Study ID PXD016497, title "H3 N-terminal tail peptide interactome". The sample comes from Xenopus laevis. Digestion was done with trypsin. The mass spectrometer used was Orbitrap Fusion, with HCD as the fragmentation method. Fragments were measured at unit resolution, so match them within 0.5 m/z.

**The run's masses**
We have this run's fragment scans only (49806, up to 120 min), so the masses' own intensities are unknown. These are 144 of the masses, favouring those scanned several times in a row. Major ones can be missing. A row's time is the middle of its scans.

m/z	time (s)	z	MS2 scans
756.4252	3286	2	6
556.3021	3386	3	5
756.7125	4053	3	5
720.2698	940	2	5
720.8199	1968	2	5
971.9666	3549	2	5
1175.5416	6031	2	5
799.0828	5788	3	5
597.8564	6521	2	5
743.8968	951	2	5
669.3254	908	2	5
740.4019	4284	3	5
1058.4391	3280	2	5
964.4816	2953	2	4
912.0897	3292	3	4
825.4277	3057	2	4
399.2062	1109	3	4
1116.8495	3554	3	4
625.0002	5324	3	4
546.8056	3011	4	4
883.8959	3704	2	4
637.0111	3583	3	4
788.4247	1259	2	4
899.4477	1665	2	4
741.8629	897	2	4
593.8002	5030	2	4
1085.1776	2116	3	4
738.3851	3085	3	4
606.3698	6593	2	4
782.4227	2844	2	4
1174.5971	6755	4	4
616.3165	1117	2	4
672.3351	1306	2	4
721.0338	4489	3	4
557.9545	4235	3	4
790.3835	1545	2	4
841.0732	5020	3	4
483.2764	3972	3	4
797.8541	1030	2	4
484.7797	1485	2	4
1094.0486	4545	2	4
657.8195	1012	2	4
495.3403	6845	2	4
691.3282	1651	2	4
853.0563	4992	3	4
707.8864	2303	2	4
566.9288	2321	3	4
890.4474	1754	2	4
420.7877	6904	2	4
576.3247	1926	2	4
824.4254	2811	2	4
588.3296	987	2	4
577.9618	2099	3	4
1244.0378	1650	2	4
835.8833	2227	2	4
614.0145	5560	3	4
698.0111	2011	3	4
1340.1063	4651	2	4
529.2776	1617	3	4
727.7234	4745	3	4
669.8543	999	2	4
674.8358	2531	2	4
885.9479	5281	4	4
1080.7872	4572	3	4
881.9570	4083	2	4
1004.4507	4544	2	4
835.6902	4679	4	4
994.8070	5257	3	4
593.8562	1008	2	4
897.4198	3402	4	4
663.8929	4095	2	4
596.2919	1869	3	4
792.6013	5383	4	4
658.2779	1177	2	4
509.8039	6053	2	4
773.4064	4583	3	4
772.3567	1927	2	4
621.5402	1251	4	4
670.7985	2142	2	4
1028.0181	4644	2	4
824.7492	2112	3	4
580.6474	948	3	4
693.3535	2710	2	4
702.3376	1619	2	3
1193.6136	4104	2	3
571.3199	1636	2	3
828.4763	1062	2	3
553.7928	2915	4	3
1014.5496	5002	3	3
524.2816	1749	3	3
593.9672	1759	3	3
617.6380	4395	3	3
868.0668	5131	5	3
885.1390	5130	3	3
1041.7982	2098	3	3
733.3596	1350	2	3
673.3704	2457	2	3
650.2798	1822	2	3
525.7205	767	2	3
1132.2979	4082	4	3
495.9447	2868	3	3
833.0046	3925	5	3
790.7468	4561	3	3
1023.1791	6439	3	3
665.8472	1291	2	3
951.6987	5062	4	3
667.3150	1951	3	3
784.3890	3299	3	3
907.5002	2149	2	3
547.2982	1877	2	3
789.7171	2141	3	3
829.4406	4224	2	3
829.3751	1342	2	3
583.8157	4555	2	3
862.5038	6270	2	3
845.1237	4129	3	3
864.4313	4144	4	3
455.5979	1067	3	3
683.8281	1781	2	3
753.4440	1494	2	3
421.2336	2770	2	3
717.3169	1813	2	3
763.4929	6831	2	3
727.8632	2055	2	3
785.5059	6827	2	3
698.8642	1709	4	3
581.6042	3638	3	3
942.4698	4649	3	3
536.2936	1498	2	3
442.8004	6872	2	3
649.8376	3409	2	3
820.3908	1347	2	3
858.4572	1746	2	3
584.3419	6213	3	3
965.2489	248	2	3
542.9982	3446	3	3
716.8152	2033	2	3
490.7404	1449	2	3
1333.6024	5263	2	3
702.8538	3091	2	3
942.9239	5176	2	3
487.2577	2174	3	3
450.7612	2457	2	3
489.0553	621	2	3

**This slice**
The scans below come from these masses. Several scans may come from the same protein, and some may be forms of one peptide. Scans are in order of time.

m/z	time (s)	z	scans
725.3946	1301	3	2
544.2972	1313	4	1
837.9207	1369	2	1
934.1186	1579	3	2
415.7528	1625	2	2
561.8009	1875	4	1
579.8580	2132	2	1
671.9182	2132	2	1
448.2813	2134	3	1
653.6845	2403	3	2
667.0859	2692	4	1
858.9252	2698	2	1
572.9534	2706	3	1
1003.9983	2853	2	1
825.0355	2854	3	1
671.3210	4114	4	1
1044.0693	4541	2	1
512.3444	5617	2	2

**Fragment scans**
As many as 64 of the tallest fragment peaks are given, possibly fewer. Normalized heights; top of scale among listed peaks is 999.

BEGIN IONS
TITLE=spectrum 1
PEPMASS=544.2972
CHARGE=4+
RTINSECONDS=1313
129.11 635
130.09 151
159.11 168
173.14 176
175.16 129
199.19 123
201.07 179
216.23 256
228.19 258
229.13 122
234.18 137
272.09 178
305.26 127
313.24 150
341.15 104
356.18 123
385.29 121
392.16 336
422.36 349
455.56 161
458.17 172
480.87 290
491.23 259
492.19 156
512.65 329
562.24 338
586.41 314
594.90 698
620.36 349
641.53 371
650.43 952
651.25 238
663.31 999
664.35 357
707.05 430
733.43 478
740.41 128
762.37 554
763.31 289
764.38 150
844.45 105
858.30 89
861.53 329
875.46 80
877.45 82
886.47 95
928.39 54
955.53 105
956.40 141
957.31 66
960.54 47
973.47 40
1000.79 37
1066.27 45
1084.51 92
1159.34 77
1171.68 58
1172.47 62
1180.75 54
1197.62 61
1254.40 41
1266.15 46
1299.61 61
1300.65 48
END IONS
Hits: {"SKKPSSGPSVSEQIVTAVSASK": "secure"}
Source protein: Histone H1A (P06892)
Fragment annotation: y(1)-H2O (129.11); y(2) (234.18); y(3) (305.26); b(8)^2 (385.29); y(4) (392.16); y(5) (491.23); y(6) (562.24); b(12)^2 (586.41); b(18)^3 (594.90); b(13)^2 (650.43); y(7) (663.31); y(7) isotope (664.35); b(14)^2 (707.05); y(8) (762.37); y(8) isotope (763.31); y(9) (875.46); b(10) (955.53); b(12) (1171.68); b(13) (1299.61)

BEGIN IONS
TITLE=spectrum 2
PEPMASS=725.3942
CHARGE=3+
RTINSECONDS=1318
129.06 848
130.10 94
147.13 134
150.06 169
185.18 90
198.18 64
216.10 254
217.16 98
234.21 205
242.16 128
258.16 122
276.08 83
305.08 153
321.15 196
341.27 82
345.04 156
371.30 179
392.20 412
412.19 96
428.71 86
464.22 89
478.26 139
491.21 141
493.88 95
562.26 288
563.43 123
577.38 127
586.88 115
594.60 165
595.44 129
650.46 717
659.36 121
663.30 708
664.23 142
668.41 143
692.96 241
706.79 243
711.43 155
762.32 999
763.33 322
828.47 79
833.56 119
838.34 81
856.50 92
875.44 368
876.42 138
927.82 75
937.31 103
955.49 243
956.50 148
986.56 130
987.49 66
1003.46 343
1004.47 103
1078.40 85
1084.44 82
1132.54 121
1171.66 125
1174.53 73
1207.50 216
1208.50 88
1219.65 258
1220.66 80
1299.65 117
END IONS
Same neutral mass as scan 1, at another charge and at about the same time. Shared peaks include that scan's y(2), y(3), y(4), y(5), y(6), y(7), y(8) and y(9).
Hits: {"SKKPSSGPSVSEQIVTAVSASK": "secure"}
Source protein: Histone H1A (P06892)
Fragment annotation: y(1)-H2O (129.06); y(1) (147.13); b(2)-H2O (198.18); b(2) (216.10); y(2) (234.21); y(3) (305.08); y(4) (392.20); b(9)^2 (428.71); b(10)^2 (478.26); y(5) (491.21); y(6) (562.26); y(6) isotope (563.43); b(12)-H2O^2 (577.38); b(13)^2 (650.46); y(7) (663.30); y(7) isotope (664.23); b(14)^2 (706.79); y(8) (762.32); y(8) isotope (763.33); a(9) (828.47); b(17)-H2O^2 (833.56); b(9)-H2O (838.34); b(9) (856.50); y(9) (875.44); y(9) isotope (876.42); b(10) (955.49); b(10) isotope (956.50); y(10) (1003.46); y(10) isotope (1004.47); y(11) (1132.54); b(12) (1171.66); y(12) (1219.65); y(12) isotope (1220.66); b(13) (1299.65)

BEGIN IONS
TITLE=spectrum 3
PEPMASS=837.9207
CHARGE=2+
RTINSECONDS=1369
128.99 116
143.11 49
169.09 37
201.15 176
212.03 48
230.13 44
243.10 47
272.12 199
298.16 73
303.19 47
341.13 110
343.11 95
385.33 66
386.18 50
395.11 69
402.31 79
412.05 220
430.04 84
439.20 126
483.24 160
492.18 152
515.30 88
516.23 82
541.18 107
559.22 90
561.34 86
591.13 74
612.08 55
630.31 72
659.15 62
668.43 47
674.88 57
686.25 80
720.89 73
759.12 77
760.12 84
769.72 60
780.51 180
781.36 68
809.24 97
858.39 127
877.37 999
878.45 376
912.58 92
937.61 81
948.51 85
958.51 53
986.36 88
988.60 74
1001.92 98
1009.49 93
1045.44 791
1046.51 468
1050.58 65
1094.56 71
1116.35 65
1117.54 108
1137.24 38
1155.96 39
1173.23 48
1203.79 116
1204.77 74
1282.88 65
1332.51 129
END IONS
Hits: {"AEAAESAPAPPPAEPAAK": "secure"}
Source protein: Histone H1A (P06892)
Fragment annotation: y(1)-H2O (128.99); b(2) (201.15); b(3) (272.12); b(4) (343.11); y(9)^2 (439.20); y(5) (515.30); b(6)-H2O (541.18); b(6) (559.22); b(7)-H2O (612.08); b(7) (630.31); y(8) (780.51); y(8) isotope (781.36); y(9) (877.37); y(9) isotope (878.45); y(10) (948.51); y(11) (1045.44); y(11) isotope (1046.51); y(13) (1203.79); y(13) isotope (1204.77); y(14) (1332.51)

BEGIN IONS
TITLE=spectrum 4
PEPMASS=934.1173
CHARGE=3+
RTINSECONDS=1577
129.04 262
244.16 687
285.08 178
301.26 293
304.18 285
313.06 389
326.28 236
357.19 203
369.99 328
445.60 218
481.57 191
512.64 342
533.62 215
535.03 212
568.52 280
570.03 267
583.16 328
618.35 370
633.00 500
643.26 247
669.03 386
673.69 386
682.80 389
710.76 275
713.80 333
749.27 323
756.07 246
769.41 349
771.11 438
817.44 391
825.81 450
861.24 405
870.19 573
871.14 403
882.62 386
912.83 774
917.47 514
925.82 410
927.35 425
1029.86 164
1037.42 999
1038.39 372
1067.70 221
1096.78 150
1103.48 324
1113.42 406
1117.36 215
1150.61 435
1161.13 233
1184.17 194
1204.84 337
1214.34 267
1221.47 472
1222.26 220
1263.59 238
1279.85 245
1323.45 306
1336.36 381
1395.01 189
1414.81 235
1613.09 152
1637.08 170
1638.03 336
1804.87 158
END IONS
Hits: {"KEQTARDS(ph)PAVTASQLSSSSSSASIPK": "favoured", "KEQT(ph)ARDSPAVTASQLSSSSSSASIPK": "outside chance"}
The peaks do not settle the modification site.
Source protein: DNA primase large subunit (prim2.S, A0A1L8G3G3)
Fragment annotation (top candidate): y(1)-H2O (129.04); y(2) (244.16); y(3) (357.19); b(10)-H3PO4^2 (533.62); b(19)-H3PO4^3 (643.26); b(12)^2 (682.80); y(16)^2 (769.41); b(15)^2 (825.81); b(16)^2 (882.62); b(17)^2 (925.82); y(11) (1037.42); y(11) isotope (1038.39); y(12) (1150.61); b(11) (1263.59); y(17) (1637.08); y(19) (1804.87)

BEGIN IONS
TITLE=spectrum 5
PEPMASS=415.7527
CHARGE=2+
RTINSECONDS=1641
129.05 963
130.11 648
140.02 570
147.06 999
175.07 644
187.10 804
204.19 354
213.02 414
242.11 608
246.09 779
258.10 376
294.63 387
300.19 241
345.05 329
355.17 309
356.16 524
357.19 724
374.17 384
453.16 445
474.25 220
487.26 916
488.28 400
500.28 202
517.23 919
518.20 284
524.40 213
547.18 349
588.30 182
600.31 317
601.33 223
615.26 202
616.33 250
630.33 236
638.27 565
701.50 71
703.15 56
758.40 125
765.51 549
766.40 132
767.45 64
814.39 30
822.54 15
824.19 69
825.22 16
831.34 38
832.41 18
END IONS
Hits: {"ETLLQVK": "probable"}
Source protein: Histone H1A (P06892)
Fragment annotation: y(1)-H2O (129.05); y(1) (147.06); b(2)-H2O (213.02); y(2) (246.09); y(3)-H2O (356.16); y(3) (374.17); y(4) (487.26); y(4) isotope (488.28); y(5) (600.31); y(6) (701.50)

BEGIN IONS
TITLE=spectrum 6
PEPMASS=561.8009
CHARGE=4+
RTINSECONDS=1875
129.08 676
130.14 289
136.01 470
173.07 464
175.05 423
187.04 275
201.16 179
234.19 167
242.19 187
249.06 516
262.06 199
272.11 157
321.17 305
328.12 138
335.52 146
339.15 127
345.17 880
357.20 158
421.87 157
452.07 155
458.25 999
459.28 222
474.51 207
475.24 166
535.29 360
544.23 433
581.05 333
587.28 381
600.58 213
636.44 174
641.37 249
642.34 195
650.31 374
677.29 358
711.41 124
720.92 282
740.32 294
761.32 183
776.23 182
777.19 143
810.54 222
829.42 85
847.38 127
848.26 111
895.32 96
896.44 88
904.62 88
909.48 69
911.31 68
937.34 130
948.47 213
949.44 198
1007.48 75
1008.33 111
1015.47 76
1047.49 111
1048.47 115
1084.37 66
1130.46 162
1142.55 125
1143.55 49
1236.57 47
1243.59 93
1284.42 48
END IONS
Hits: {"KPSSGPSVSEQIVTAVSASKER": "probable"}
Source protein: Histone H1A (P06892)
Fragment annotation: y(1) (175.05); b(7)^2 (321.17); y(6)^2 (339.15); y(15)^3 (535.29); y(11)^2 (581.05); b(7) (641.37); y(6) (677.29); b(8) (740.32); y(7) (776.23); y(8)-H2O (829.42); y(8) (847.38); y(9) (948.47); y(10) (1047.49); b(11) (1084.37); y(11)-H2O (1142.55)

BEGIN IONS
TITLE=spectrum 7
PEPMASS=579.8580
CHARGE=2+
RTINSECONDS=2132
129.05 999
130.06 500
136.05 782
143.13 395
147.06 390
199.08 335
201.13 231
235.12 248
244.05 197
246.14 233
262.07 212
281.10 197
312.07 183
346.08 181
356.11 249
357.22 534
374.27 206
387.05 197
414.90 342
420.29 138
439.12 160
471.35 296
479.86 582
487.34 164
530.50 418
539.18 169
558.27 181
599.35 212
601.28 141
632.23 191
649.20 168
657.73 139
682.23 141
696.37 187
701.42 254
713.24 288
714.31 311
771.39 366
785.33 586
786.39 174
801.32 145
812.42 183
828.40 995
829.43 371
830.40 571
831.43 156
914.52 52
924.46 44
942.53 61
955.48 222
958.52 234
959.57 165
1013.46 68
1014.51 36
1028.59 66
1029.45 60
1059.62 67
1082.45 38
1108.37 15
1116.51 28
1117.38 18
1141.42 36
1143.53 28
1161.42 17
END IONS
Against scan 5, the neutral mass is about 328.21 Da heavier. The peaks in common include scan 5's y(1), y(2), y(3), y(4) and y(6).
Hits: {"VTKETLLQVK": "secure"}
Source protein: Histone H1A (P06892)
Fragment annotation: y(1)-H2O (129.05); y(1) (147.06); b(2) (201.13); y(2) (246.14); b(3)-NH3 (312.07); y(3)-H2O (356.11); y(3) (374.27); y(8)^2 (479.86); y(4) (487.34); y(9)^2 (530.50); y(6) (701.42); b(7) (785.33); b(7) isotope (786.39); y(7)-H2O (812.42); y(7) (830.40); y(7) isotope (831.43); y(8) (958.52); y(8) isotope (959.57); y(9) (1059.62)

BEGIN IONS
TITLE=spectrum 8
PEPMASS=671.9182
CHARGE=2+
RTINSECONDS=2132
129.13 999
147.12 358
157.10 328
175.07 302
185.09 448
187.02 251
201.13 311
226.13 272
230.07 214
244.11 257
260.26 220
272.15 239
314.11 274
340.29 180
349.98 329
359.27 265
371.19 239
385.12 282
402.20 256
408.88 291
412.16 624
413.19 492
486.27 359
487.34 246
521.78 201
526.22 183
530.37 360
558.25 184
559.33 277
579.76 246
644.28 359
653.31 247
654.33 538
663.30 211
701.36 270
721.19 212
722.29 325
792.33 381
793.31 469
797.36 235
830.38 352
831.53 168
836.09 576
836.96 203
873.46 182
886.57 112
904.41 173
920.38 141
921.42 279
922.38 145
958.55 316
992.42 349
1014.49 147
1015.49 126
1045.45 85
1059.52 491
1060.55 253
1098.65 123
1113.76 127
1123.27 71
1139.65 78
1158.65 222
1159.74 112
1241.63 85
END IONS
Compared with scan 7, this peptide measures about 184.12 Da heavier. Shared peaks include scan 7's y(1), y(6), y(7), y(8), y(9) and y(9)^2. Shifted by that mass: scan 7's b(2) to 385.12 (b(4) here).
Hits: {"ALVTKETLLQVK": "secure"}
Source protein: a variant or close relative of Histone H1A (P06892)
Fragment annotation: y(1)-H2O (129.13); y(1) (147.12); a(2) (157.10); b(2) (185.09); b(4) (385.12); y(9)^2 (530.37); y(10)^2 (579.76); y(6) (701.36); y(7) (830.38); y(7) isotope (831.53); y(8) (958.55); y(9) (1059.52); y(9) isotope (1060.55); y(10) (1158.65); y(10) isotope (1159.74)

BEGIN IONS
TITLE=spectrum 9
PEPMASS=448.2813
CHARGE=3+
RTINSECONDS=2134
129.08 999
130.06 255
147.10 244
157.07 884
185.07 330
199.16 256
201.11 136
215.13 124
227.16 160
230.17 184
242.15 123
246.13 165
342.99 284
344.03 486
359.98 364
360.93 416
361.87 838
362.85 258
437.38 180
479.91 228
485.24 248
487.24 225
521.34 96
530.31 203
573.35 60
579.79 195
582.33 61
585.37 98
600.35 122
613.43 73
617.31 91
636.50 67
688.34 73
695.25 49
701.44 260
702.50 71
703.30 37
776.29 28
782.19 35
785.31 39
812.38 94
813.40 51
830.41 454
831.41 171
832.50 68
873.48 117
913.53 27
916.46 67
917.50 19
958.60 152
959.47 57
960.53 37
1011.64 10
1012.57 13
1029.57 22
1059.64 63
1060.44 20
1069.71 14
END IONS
The same neutral mass as scan 8, at another charge and at about the same time. The peaks in common include scan 8's b(2), y(1), y(6), y(7), y(8), y(9), y(9)^2 and y(10)^2.
Hits: {"ALVTKETLLQVK": "secure"}
Source protein: a variant or close relative of Histone H1A (P06892)
Fragment annotation: y(1)-H2O (129.08); y(1) (147.10); a(2) (157.07); b(2) (185.07); y(2) (246.13); y(8)^2 (479.91); b(9)^2 (485.24); y(4) (487.24); y(9)-H2O^2 (521.34); y(9)^2 (530.31); y(10)^2 (579.79); y(5)-H2O (582.33); y(5) (600.35); y(11)^2 (636.50); y(6) (701.44); y(6) isotope (702.50); y(7) (830.41); y(7) isotope (831.41); y(8) (958.60); y(8) isotope (959.47); y(9) (1059.64)

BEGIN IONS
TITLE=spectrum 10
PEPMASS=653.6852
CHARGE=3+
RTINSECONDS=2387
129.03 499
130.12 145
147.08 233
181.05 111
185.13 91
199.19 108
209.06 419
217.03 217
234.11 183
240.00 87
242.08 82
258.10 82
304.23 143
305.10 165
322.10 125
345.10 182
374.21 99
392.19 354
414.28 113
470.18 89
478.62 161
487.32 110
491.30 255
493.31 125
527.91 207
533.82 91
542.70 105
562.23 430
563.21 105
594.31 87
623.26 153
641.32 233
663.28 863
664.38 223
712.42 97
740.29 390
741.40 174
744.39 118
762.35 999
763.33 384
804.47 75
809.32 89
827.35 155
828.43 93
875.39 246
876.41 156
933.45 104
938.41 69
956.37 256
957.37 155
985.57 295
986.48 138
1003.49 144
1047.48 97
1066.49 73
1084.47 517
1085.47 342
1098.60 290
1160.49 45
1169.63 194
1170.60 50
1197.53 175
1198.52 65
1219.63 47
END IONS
Compared with scan 1, the neutral mass is about 215.13 Da lighter. Recurring here: that scan's y(2), y(3), y(4), y(5), y(6), y(7), y(8) and y(9). Moved by the same mass, divided by the ion's charge: that scan's b(10) to 740.29 (b(8) here), b(12) to 956.37 (b(10) here), b(12)^2 to 478.62 (b(10)^2 here), b(13) to 1084.47 (b(11) here), b(13)^2 to 542.70 (b(11)^2 here).
Hits: {"KPSSGPSVSEQIVTAVSASK": "secure"}
Source protein: Histone H1A (P06892)
Fragment annotation: y(1)-H2O (129.03); y(1) (147.08); b(2)-NH3 (209.06); y(2)-NH3 (217.03); y(2) (234.11); y(3) (305.10); y(4) (392.19); b(9)^2 (414.28); b(10)^2 (478.62); y(5) (491.30); y(10)-H2O^2 (493.31); b(11)-H2O^2 (533.82); b(11)^2 (542.70); y(6) (562.23); y(6) isotope (563.21); b(7)-H2O (623.26); b(7) (641.32); y(7) (663.28); y(7) isotope (664.38); b(8) (740.29); b(8) isotope (741.40); y(8)-H2O (744.39); y(8) (762.35); y(8) isotope (763.33); b(9)-H2O (809.32); b(9) (827.35); b(9) isotope (828.43); y(9) (875.39); y(9) isotope (876.41); b(10)-H2O (938.41); b(10) (956.37); b(10) isotope (957.37); y(10) (1003.49); b(11)-H2O (1066.49); b(11) (1084.47); b(11) isotope (1085.47); b(12) (1197.53); b(12) isotope (1198.52); y(12) (1219.63)

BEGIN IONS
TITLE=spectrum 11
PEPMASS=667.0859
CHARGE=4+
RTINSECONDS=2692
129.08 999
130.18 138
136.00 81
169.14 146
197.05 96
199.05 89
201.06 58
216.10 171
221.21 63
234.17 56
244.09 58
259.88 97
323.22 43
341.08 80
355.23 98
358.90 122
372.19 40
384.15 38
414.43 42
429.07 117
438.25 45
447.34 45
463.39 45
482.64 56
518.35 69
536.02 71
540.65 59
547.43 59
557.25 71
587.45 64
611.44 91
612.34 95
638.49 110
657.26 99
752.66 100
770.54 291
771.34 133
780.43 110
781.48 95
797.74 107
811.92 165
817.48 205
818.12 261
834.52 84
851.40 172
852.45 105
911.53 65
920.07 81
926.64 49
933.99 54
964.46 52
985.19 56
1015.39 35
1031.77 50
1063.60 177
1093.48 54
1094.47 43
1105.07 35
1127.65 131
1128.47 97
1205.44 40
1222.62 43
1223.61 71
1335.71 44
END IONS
Hits: {"SKPVKGDDNGQGFLEELAFDRQSK": "secure"}
Source protein: Nuclear pore complex protein Nup153 (ranbp2.L, A0A8J1MB46)
Fragment annotation: y(1)-H2O (129.08); b(2)-NH3 (199.05); b(2) (216.10); y(2) (234.17); y(4)^2 (259.88); b(8)^2 (414.43); y(4) (518.35); y(9)^2 (547.43); b(13)-NH3^2 or b(13)-H2O^2 (657.26); y(13)^2 (770.54); y(6) (780.43); y(22)^3 (817.48); y(7) or b(16)^2 (851.40); y(16)^2 (920.07); y(8) (964.46); y(19)^2 (1063.60); y(9) (1093.48); y(9) isotope (1094.47); y(20)^2 (1127.65); y(10) (1222.62); y(11) (1335.71)

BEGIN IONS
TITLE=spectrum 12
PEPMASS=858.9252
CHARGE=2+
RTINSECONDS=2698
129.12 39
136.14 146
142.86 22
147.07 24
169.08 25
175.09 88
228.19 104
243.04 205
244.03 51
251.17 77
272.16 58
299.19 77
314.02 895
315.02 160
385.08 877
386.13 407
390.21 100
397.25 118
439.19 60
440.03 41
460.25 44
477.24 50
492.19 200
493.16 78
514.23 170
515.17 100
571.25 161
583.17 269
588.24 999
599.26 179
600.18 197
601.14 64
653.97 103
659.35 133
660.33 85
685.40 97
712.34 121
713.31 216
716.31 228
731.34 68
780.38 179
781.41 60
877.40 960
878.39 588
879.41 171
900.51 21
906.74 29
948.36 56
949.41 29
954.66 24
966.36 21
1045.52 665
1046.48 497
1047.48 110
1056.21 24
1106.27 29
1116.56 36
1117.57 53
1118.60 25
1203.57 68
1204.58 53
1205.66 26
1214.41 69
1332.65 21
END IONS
Against scan 3, the neutral mass is about 42.01 Da heavier. Shared peaks include that scan's y(8), y(9), y(9)^2, y(10), y(11), y(13) and y(14). Shifted by that mass: that scan's b(2) to 243.04, b(3) to 314.02, b(4) to 385.08, b(6) to 601.14.
Hits: {"(ac)-AEAAESAPAPPPAEPAAK": "secure"}
Source protein: Histone H1A (P06892)
Fragment annotation: y(1)-H2O (129.12); y(1) (147.07); b(2) (243.04); y(3)-NH3 (272.16); b(3) (314.02); b(4) (385.08); y(9)^2 (439.19); b(5) (514.23); b(6)-H2O (583.17); b(6) (601.14); y(8) (780.38); y(8) isotope (781.41); y(9) (877.40); y(9) isotope (878.39); y(10) (948.36); y(10) isotope (949.41); y(11) (1045.52); y(11) isotope (1046.48); y(12) (1116.56); y(13) (1203.57); y(13) isotope (1204.58); y(14) (1332.65)

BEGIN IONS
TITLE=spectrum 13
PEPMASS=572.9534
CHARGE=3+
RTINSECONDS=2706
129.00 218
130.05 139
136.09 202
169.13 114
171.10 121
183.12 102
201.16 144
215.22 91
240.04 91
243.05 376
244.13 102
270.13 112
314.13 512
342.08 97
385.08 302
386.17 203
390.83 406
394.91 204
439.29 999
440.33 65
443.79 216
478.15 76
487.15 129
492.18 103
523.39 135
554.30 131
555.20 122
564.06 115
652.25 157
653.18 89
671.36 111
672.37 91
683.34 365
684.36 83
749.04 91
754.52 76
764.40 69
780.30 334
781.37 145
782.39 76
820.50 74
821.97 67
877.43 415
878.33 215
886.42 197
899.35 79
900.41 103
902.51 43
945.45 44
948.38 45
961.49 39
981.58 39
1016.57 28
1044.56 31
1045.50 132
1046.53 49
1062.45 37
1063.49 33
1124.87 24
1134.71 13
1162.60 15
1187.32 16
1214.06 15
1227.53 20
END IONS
Same neutral mass as scan 12, at another charge and at about the same time. Shared peaks include that scan's b(2), b(3), b(4), y(8), y(9), y(9)^2, y(10) and y(11).
Hits: {"(ac)-AEAAESAPAPPPAEPAAK": "secure"}
Source protein: Histone H1A (P06892)
Fragment annotation: y(1)-H2O (129.00); y(2)-NH3 (201.16); b(2) (243.05); b(3) (314.13); y(7)^2 (342.08); b(4) (385.08); y(4) (386.17); y(8)^2 (390.83); y(9)^2 (439.29); y(11)^2 (523.39); y(7) (683.34); y(7) isotope (684.36); y(8) (780.30); y(8) isotope (781.37); y(9) (877.43); y(9) isotope (878.33); y(10) (948.38); y(11) (1045.50); y(11) isotope (1046.53)

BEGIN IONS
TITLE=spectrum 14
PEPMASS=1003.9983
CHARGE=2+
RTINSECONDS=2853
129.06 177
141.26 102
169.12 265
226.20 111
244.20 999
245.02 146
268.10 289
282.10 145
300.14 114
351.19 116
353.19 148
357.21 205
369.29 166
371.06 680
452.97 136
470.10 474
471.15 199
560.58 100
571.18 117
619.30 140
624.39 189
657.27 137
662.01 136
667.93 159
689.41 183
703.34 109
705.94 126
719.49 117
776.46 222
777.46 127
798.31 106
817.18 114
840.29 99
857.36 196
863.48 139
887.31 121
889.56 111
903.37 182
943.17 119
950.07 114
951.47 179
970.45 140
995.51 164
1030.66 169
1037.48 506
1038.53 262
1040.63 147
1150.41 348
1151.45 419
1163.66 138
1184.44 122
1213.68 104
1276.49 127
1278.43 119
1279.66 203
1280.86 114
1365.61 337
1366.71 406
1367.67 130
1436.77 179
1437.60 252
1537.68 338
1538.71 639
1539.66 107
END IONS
Hits: {"DSPAVTASQLSSSSSSASIPK": "secure"}
Source protein: DNA primase large subunit (prim2.S, A0A1L8G3G3)
Fragment annotation: y(1)-H2O (129.06); y(2)-H2O (226.20); y(2) (244.20); b(3)-H2O (282.10); b(3) (300.14); b(4)-H2O (353.19); y(3) (357.21); b(4) (371.06); b(5) (470.10); b(5) isotope (471.15); b(6) (571.18); b(7)-H2O (624.39); y(7) (689.41); y(8) (776.46); y(8) isotope (777.46); b(9)-NH3 (840.29); b(9) (857.36); y(9) (863.48); b(10) (970.45); y(11) (1037.48); y(11) isotope (1038.53); y(12) (1150.41); y(13) (1278.43); y(14) (1365.61); y(15) (1436.77); y(16) (1537.68)

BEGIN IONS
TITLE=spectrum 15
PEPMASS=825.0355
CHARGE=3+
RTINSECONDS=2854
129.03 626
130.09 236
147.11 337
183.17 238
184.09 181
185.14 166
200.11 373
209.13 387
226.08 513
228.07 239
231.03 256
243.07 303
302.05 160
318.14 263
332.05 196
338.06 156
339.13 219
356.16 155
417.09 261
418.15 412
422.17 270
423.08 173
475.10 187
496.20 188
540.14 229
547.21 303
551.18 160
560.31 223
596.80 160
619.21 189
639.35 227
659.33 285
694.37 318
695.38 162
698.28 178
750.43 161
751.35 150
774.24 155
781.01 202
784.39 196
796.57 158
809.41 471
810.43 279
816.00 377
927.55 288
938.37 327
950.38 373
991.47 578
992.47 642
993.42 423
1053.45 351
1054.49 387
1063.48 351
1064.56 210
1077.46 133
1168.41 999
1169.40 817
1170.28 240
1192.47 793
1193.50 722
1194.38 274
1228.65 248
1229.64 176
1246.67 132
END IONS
Hits: {"NKPGYVSDESDIDDEDFETAVK": "secure"}
Source protein: Nuclear pore complex protein Nup153 (ranbp2.L, A0A8J1MB46)
Fragment annotation: y(1)-H2O (129.03); y(1) (147.11); b(2)-NH3 (226.08); y(2)-H2O (228.07); b(2) (243.07); y(4) (418.15); b(9)^2 (496.20); y(5) (547.21); b(5) (560.31); b(11)^2 (596.80); b(6) (659.33); y(6) (694.37); y(6) isotope (695.38); y(7) (809.41); y(7) isotope (810.43); y(8) (938.37); y(9) (1053.45); b(10) (1077.46); y(10) (1168.41); y(10) isotope (1169.40); b(11) (1192.47); b(11) isotope (1193.50)

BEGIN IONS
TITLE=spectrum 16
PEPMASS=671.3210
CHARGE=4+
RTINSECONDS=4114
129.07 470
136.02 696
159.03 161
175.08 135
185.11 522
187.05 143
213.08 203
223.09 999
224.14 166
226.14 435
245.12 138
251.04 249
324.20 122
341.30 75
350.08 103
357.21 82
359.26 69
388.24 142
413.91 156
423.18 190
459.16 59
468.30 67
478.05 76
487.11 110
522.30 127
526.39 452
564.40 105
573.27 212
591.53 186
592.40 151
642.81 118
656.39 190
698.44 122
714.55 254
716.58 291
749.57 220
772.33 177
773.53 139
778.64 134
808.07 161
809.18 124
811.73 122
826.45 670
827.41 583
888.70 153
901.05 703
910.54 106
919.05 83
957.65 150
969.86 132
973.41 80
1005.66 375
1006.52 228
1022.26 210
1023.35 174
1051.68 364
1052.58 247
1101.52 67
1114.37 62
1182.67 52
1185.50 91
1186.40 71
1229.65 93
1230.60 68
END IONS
Hits: {"SYVWHAYDYADEMPKPEQLAIR": "secure"}
Source protein: Nuclear pore complex protein Nup153 (ranbp2.L, A0A8J1MB46)
Fragment annotation: immonium Y (136.02); immonium W (159.03); y(1) (175.08); a(2) (223.09); b(2) (251.04); y(3)-H2O (341.30); b(3) (350.08); y(3) (359.26); y(7)^2 (413.91); y(8)^2 (478.05); y(9)^2 (526.39); y(11)^2 (656.39); y(18)^3 (716.58); y(13)^2 (749.57); y(19)^3 (778.64); y(20)^3 (811.73); y(7) (826.45); y(15)^2 (888.70); y(16)^2 (969.86); y(17)^2 (1005.66); b(8) (1022.26); b(8) isotope (1023.35); y(9) (1051.68); y(9) isotope (1052.58); y(10) (1182.67); b(9) (1185.50); b(9) isotope (1186.40)

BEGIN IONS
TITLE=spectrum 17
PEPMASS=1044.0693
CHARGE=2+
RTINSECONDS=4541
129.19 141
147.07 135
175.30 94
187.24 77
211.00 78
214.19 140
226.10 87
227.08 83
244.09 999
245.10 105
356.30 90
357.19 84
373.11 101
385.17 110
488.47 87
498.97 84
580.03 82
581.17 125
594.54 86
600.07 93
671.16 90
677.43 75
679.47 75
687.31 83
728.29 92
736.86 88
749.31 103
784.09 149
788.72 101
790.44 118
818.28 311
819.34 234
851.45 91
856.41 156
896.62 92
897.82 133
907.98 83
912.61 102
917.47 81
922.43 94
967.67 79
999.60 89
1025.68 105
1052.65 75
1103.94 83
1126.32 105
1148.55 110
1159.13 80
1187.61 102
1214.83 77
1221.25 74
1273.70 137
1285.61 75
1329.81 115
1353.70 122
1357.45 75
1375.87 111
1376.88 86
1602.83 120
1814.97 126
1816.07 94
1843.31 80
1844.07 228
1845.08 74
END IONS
Hits: {"ELFHQSLEVSVFSRALPK": "probable", "ARNVTYLPSGQSTLLQLPQ at M+1": "outside chance"}
The fragments do not clearly separate these candidates.
Source protein: Uncharacterized protein (XELAEV_18043147mg, A0A974BWE7)
Fragment annotation (top candidate): y(1)-H2O (129.19); y(1) (147.07); y(2)-H2O or b(2)-NH3 (226.10); y(2) (244.09); y(6) (671.16); y(7) (818.28); y(8) (917.47); b(8)-NH3 (967.67); y(11)-H2O (1214.83); b(16) (1844.07)

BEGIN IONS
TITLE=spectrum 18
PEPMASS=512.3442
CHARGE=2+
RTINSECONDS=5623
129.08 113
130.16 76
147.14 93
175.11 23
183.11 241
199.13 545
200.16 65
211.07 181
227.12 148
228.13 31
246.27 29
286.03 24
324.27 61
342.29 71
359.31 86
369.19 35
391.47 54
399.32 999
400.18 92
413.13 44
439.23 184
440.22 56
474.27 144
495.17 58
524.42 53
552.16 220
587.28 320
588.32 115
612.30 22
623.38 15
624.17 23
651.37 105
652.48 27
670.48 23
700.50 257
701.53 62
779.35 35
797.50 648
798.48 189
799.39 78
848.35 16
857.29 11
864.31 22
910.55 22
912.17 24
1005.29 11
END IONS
Hits: {"LLPLLDLVK": "secure"}
Source protein: Nuclear pore complex protein Nup153 (ranbp2.L, A0A8J1MB46)
Fragment annotation: y(1)-H2O (129.08); y(1) (147.14); a(2) (199.13); b(2) (227.12); y(2) (246.27); b(3) (324.27); y(3)-NH3 (342.29); y(3) (359.31); y(7)^2 (399.32); y(4) (474.27); y(5) (587.28); y(5) isotope (588.32); y(6) (700.50); y(6) isotope (701.53); y(7) (797.50); y(7) isotope (798.48); y(8) (910.55)

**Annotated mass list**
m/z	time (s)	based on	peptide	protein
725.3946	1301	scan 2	SKKPSSGPSVSEQIVTAVSASK	Histone H1A (P06892)
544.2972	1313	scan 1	SKKPSSGPSVSEQIVTAVSASK	Histone H1A (P06892)
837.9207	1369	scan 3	AEAAESAPAPPPAEPAAK	Histone H1A (P06892)
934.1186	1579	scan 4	KEQTARDS(ph)PAVTASQLSSSSSSASIPK (site uncertain)	prim2.S
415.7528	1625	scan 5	ETLLQVK	Histone H1A (P06892)
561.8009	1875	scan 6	KPSSGPSVSEQIVTAVSASKER	Histone H1A (P06892)
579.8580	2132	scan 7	VTKETLLQVK	Histone H1A (P06892)
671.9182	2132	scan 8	ALVTKETLLQVK	a variant or close relative of Histone H1A (P06892)
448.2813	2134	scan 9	ALVTKETLLQVK	a variant or close relative of Histone H1A (P06892)
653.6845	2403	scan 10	KPSSGPSVSEQIVTAVSASK	Histone H1A (P06892)
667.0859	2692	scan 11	SKPVKGDDNGQGFLEELAFDRQSK	ranbp2.L
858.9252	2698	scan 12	(ac)-AEAAESAPAPPPAEPAAK	Histone H1A (P06892)
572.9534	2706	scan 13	(ac)-AEAAESAPAPPPAEPAAK	Histone H1A (P06892)
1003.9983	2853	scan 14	DSPAVTASQLSSSSSSASIPK	prim2.S
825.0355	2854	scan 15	NKPGYVSDESDIDDEDFETAVK	ranbp2.L
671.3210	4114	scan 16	SYVWHAYDYADEMPKPEQLAIR	ranbp2.L
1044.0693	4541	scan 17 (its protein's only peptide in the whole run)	ELFHQSLEVSVFSRALPK	Uncharacterized protein (A0A974BWE7) (rests on one peptide)
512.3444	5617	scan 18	LLPLLDLVK	ranbp2.L

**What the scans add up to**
- Scans 1, 2, 3, 5, 6, 7, 8, 9, 10, 12 and 13: 7 peptides of Histone H1A (P06892) or of its close relatives.
- Scans 4 and 14: 2 peptides of DNA primase large subunit (prim2.S, A0A1L8G3G3). These scans cover residues 469-495 of its 513 residues.
- Scans 11, 15, 16 and 18: 4 peptides of Nuclear pore complex protein Nup153 (ranbp2.L, A0A8J1MB46). These scans cover residues 330-353, 608-616, 1263-1284 and 2550-2571 of its 2931 residues.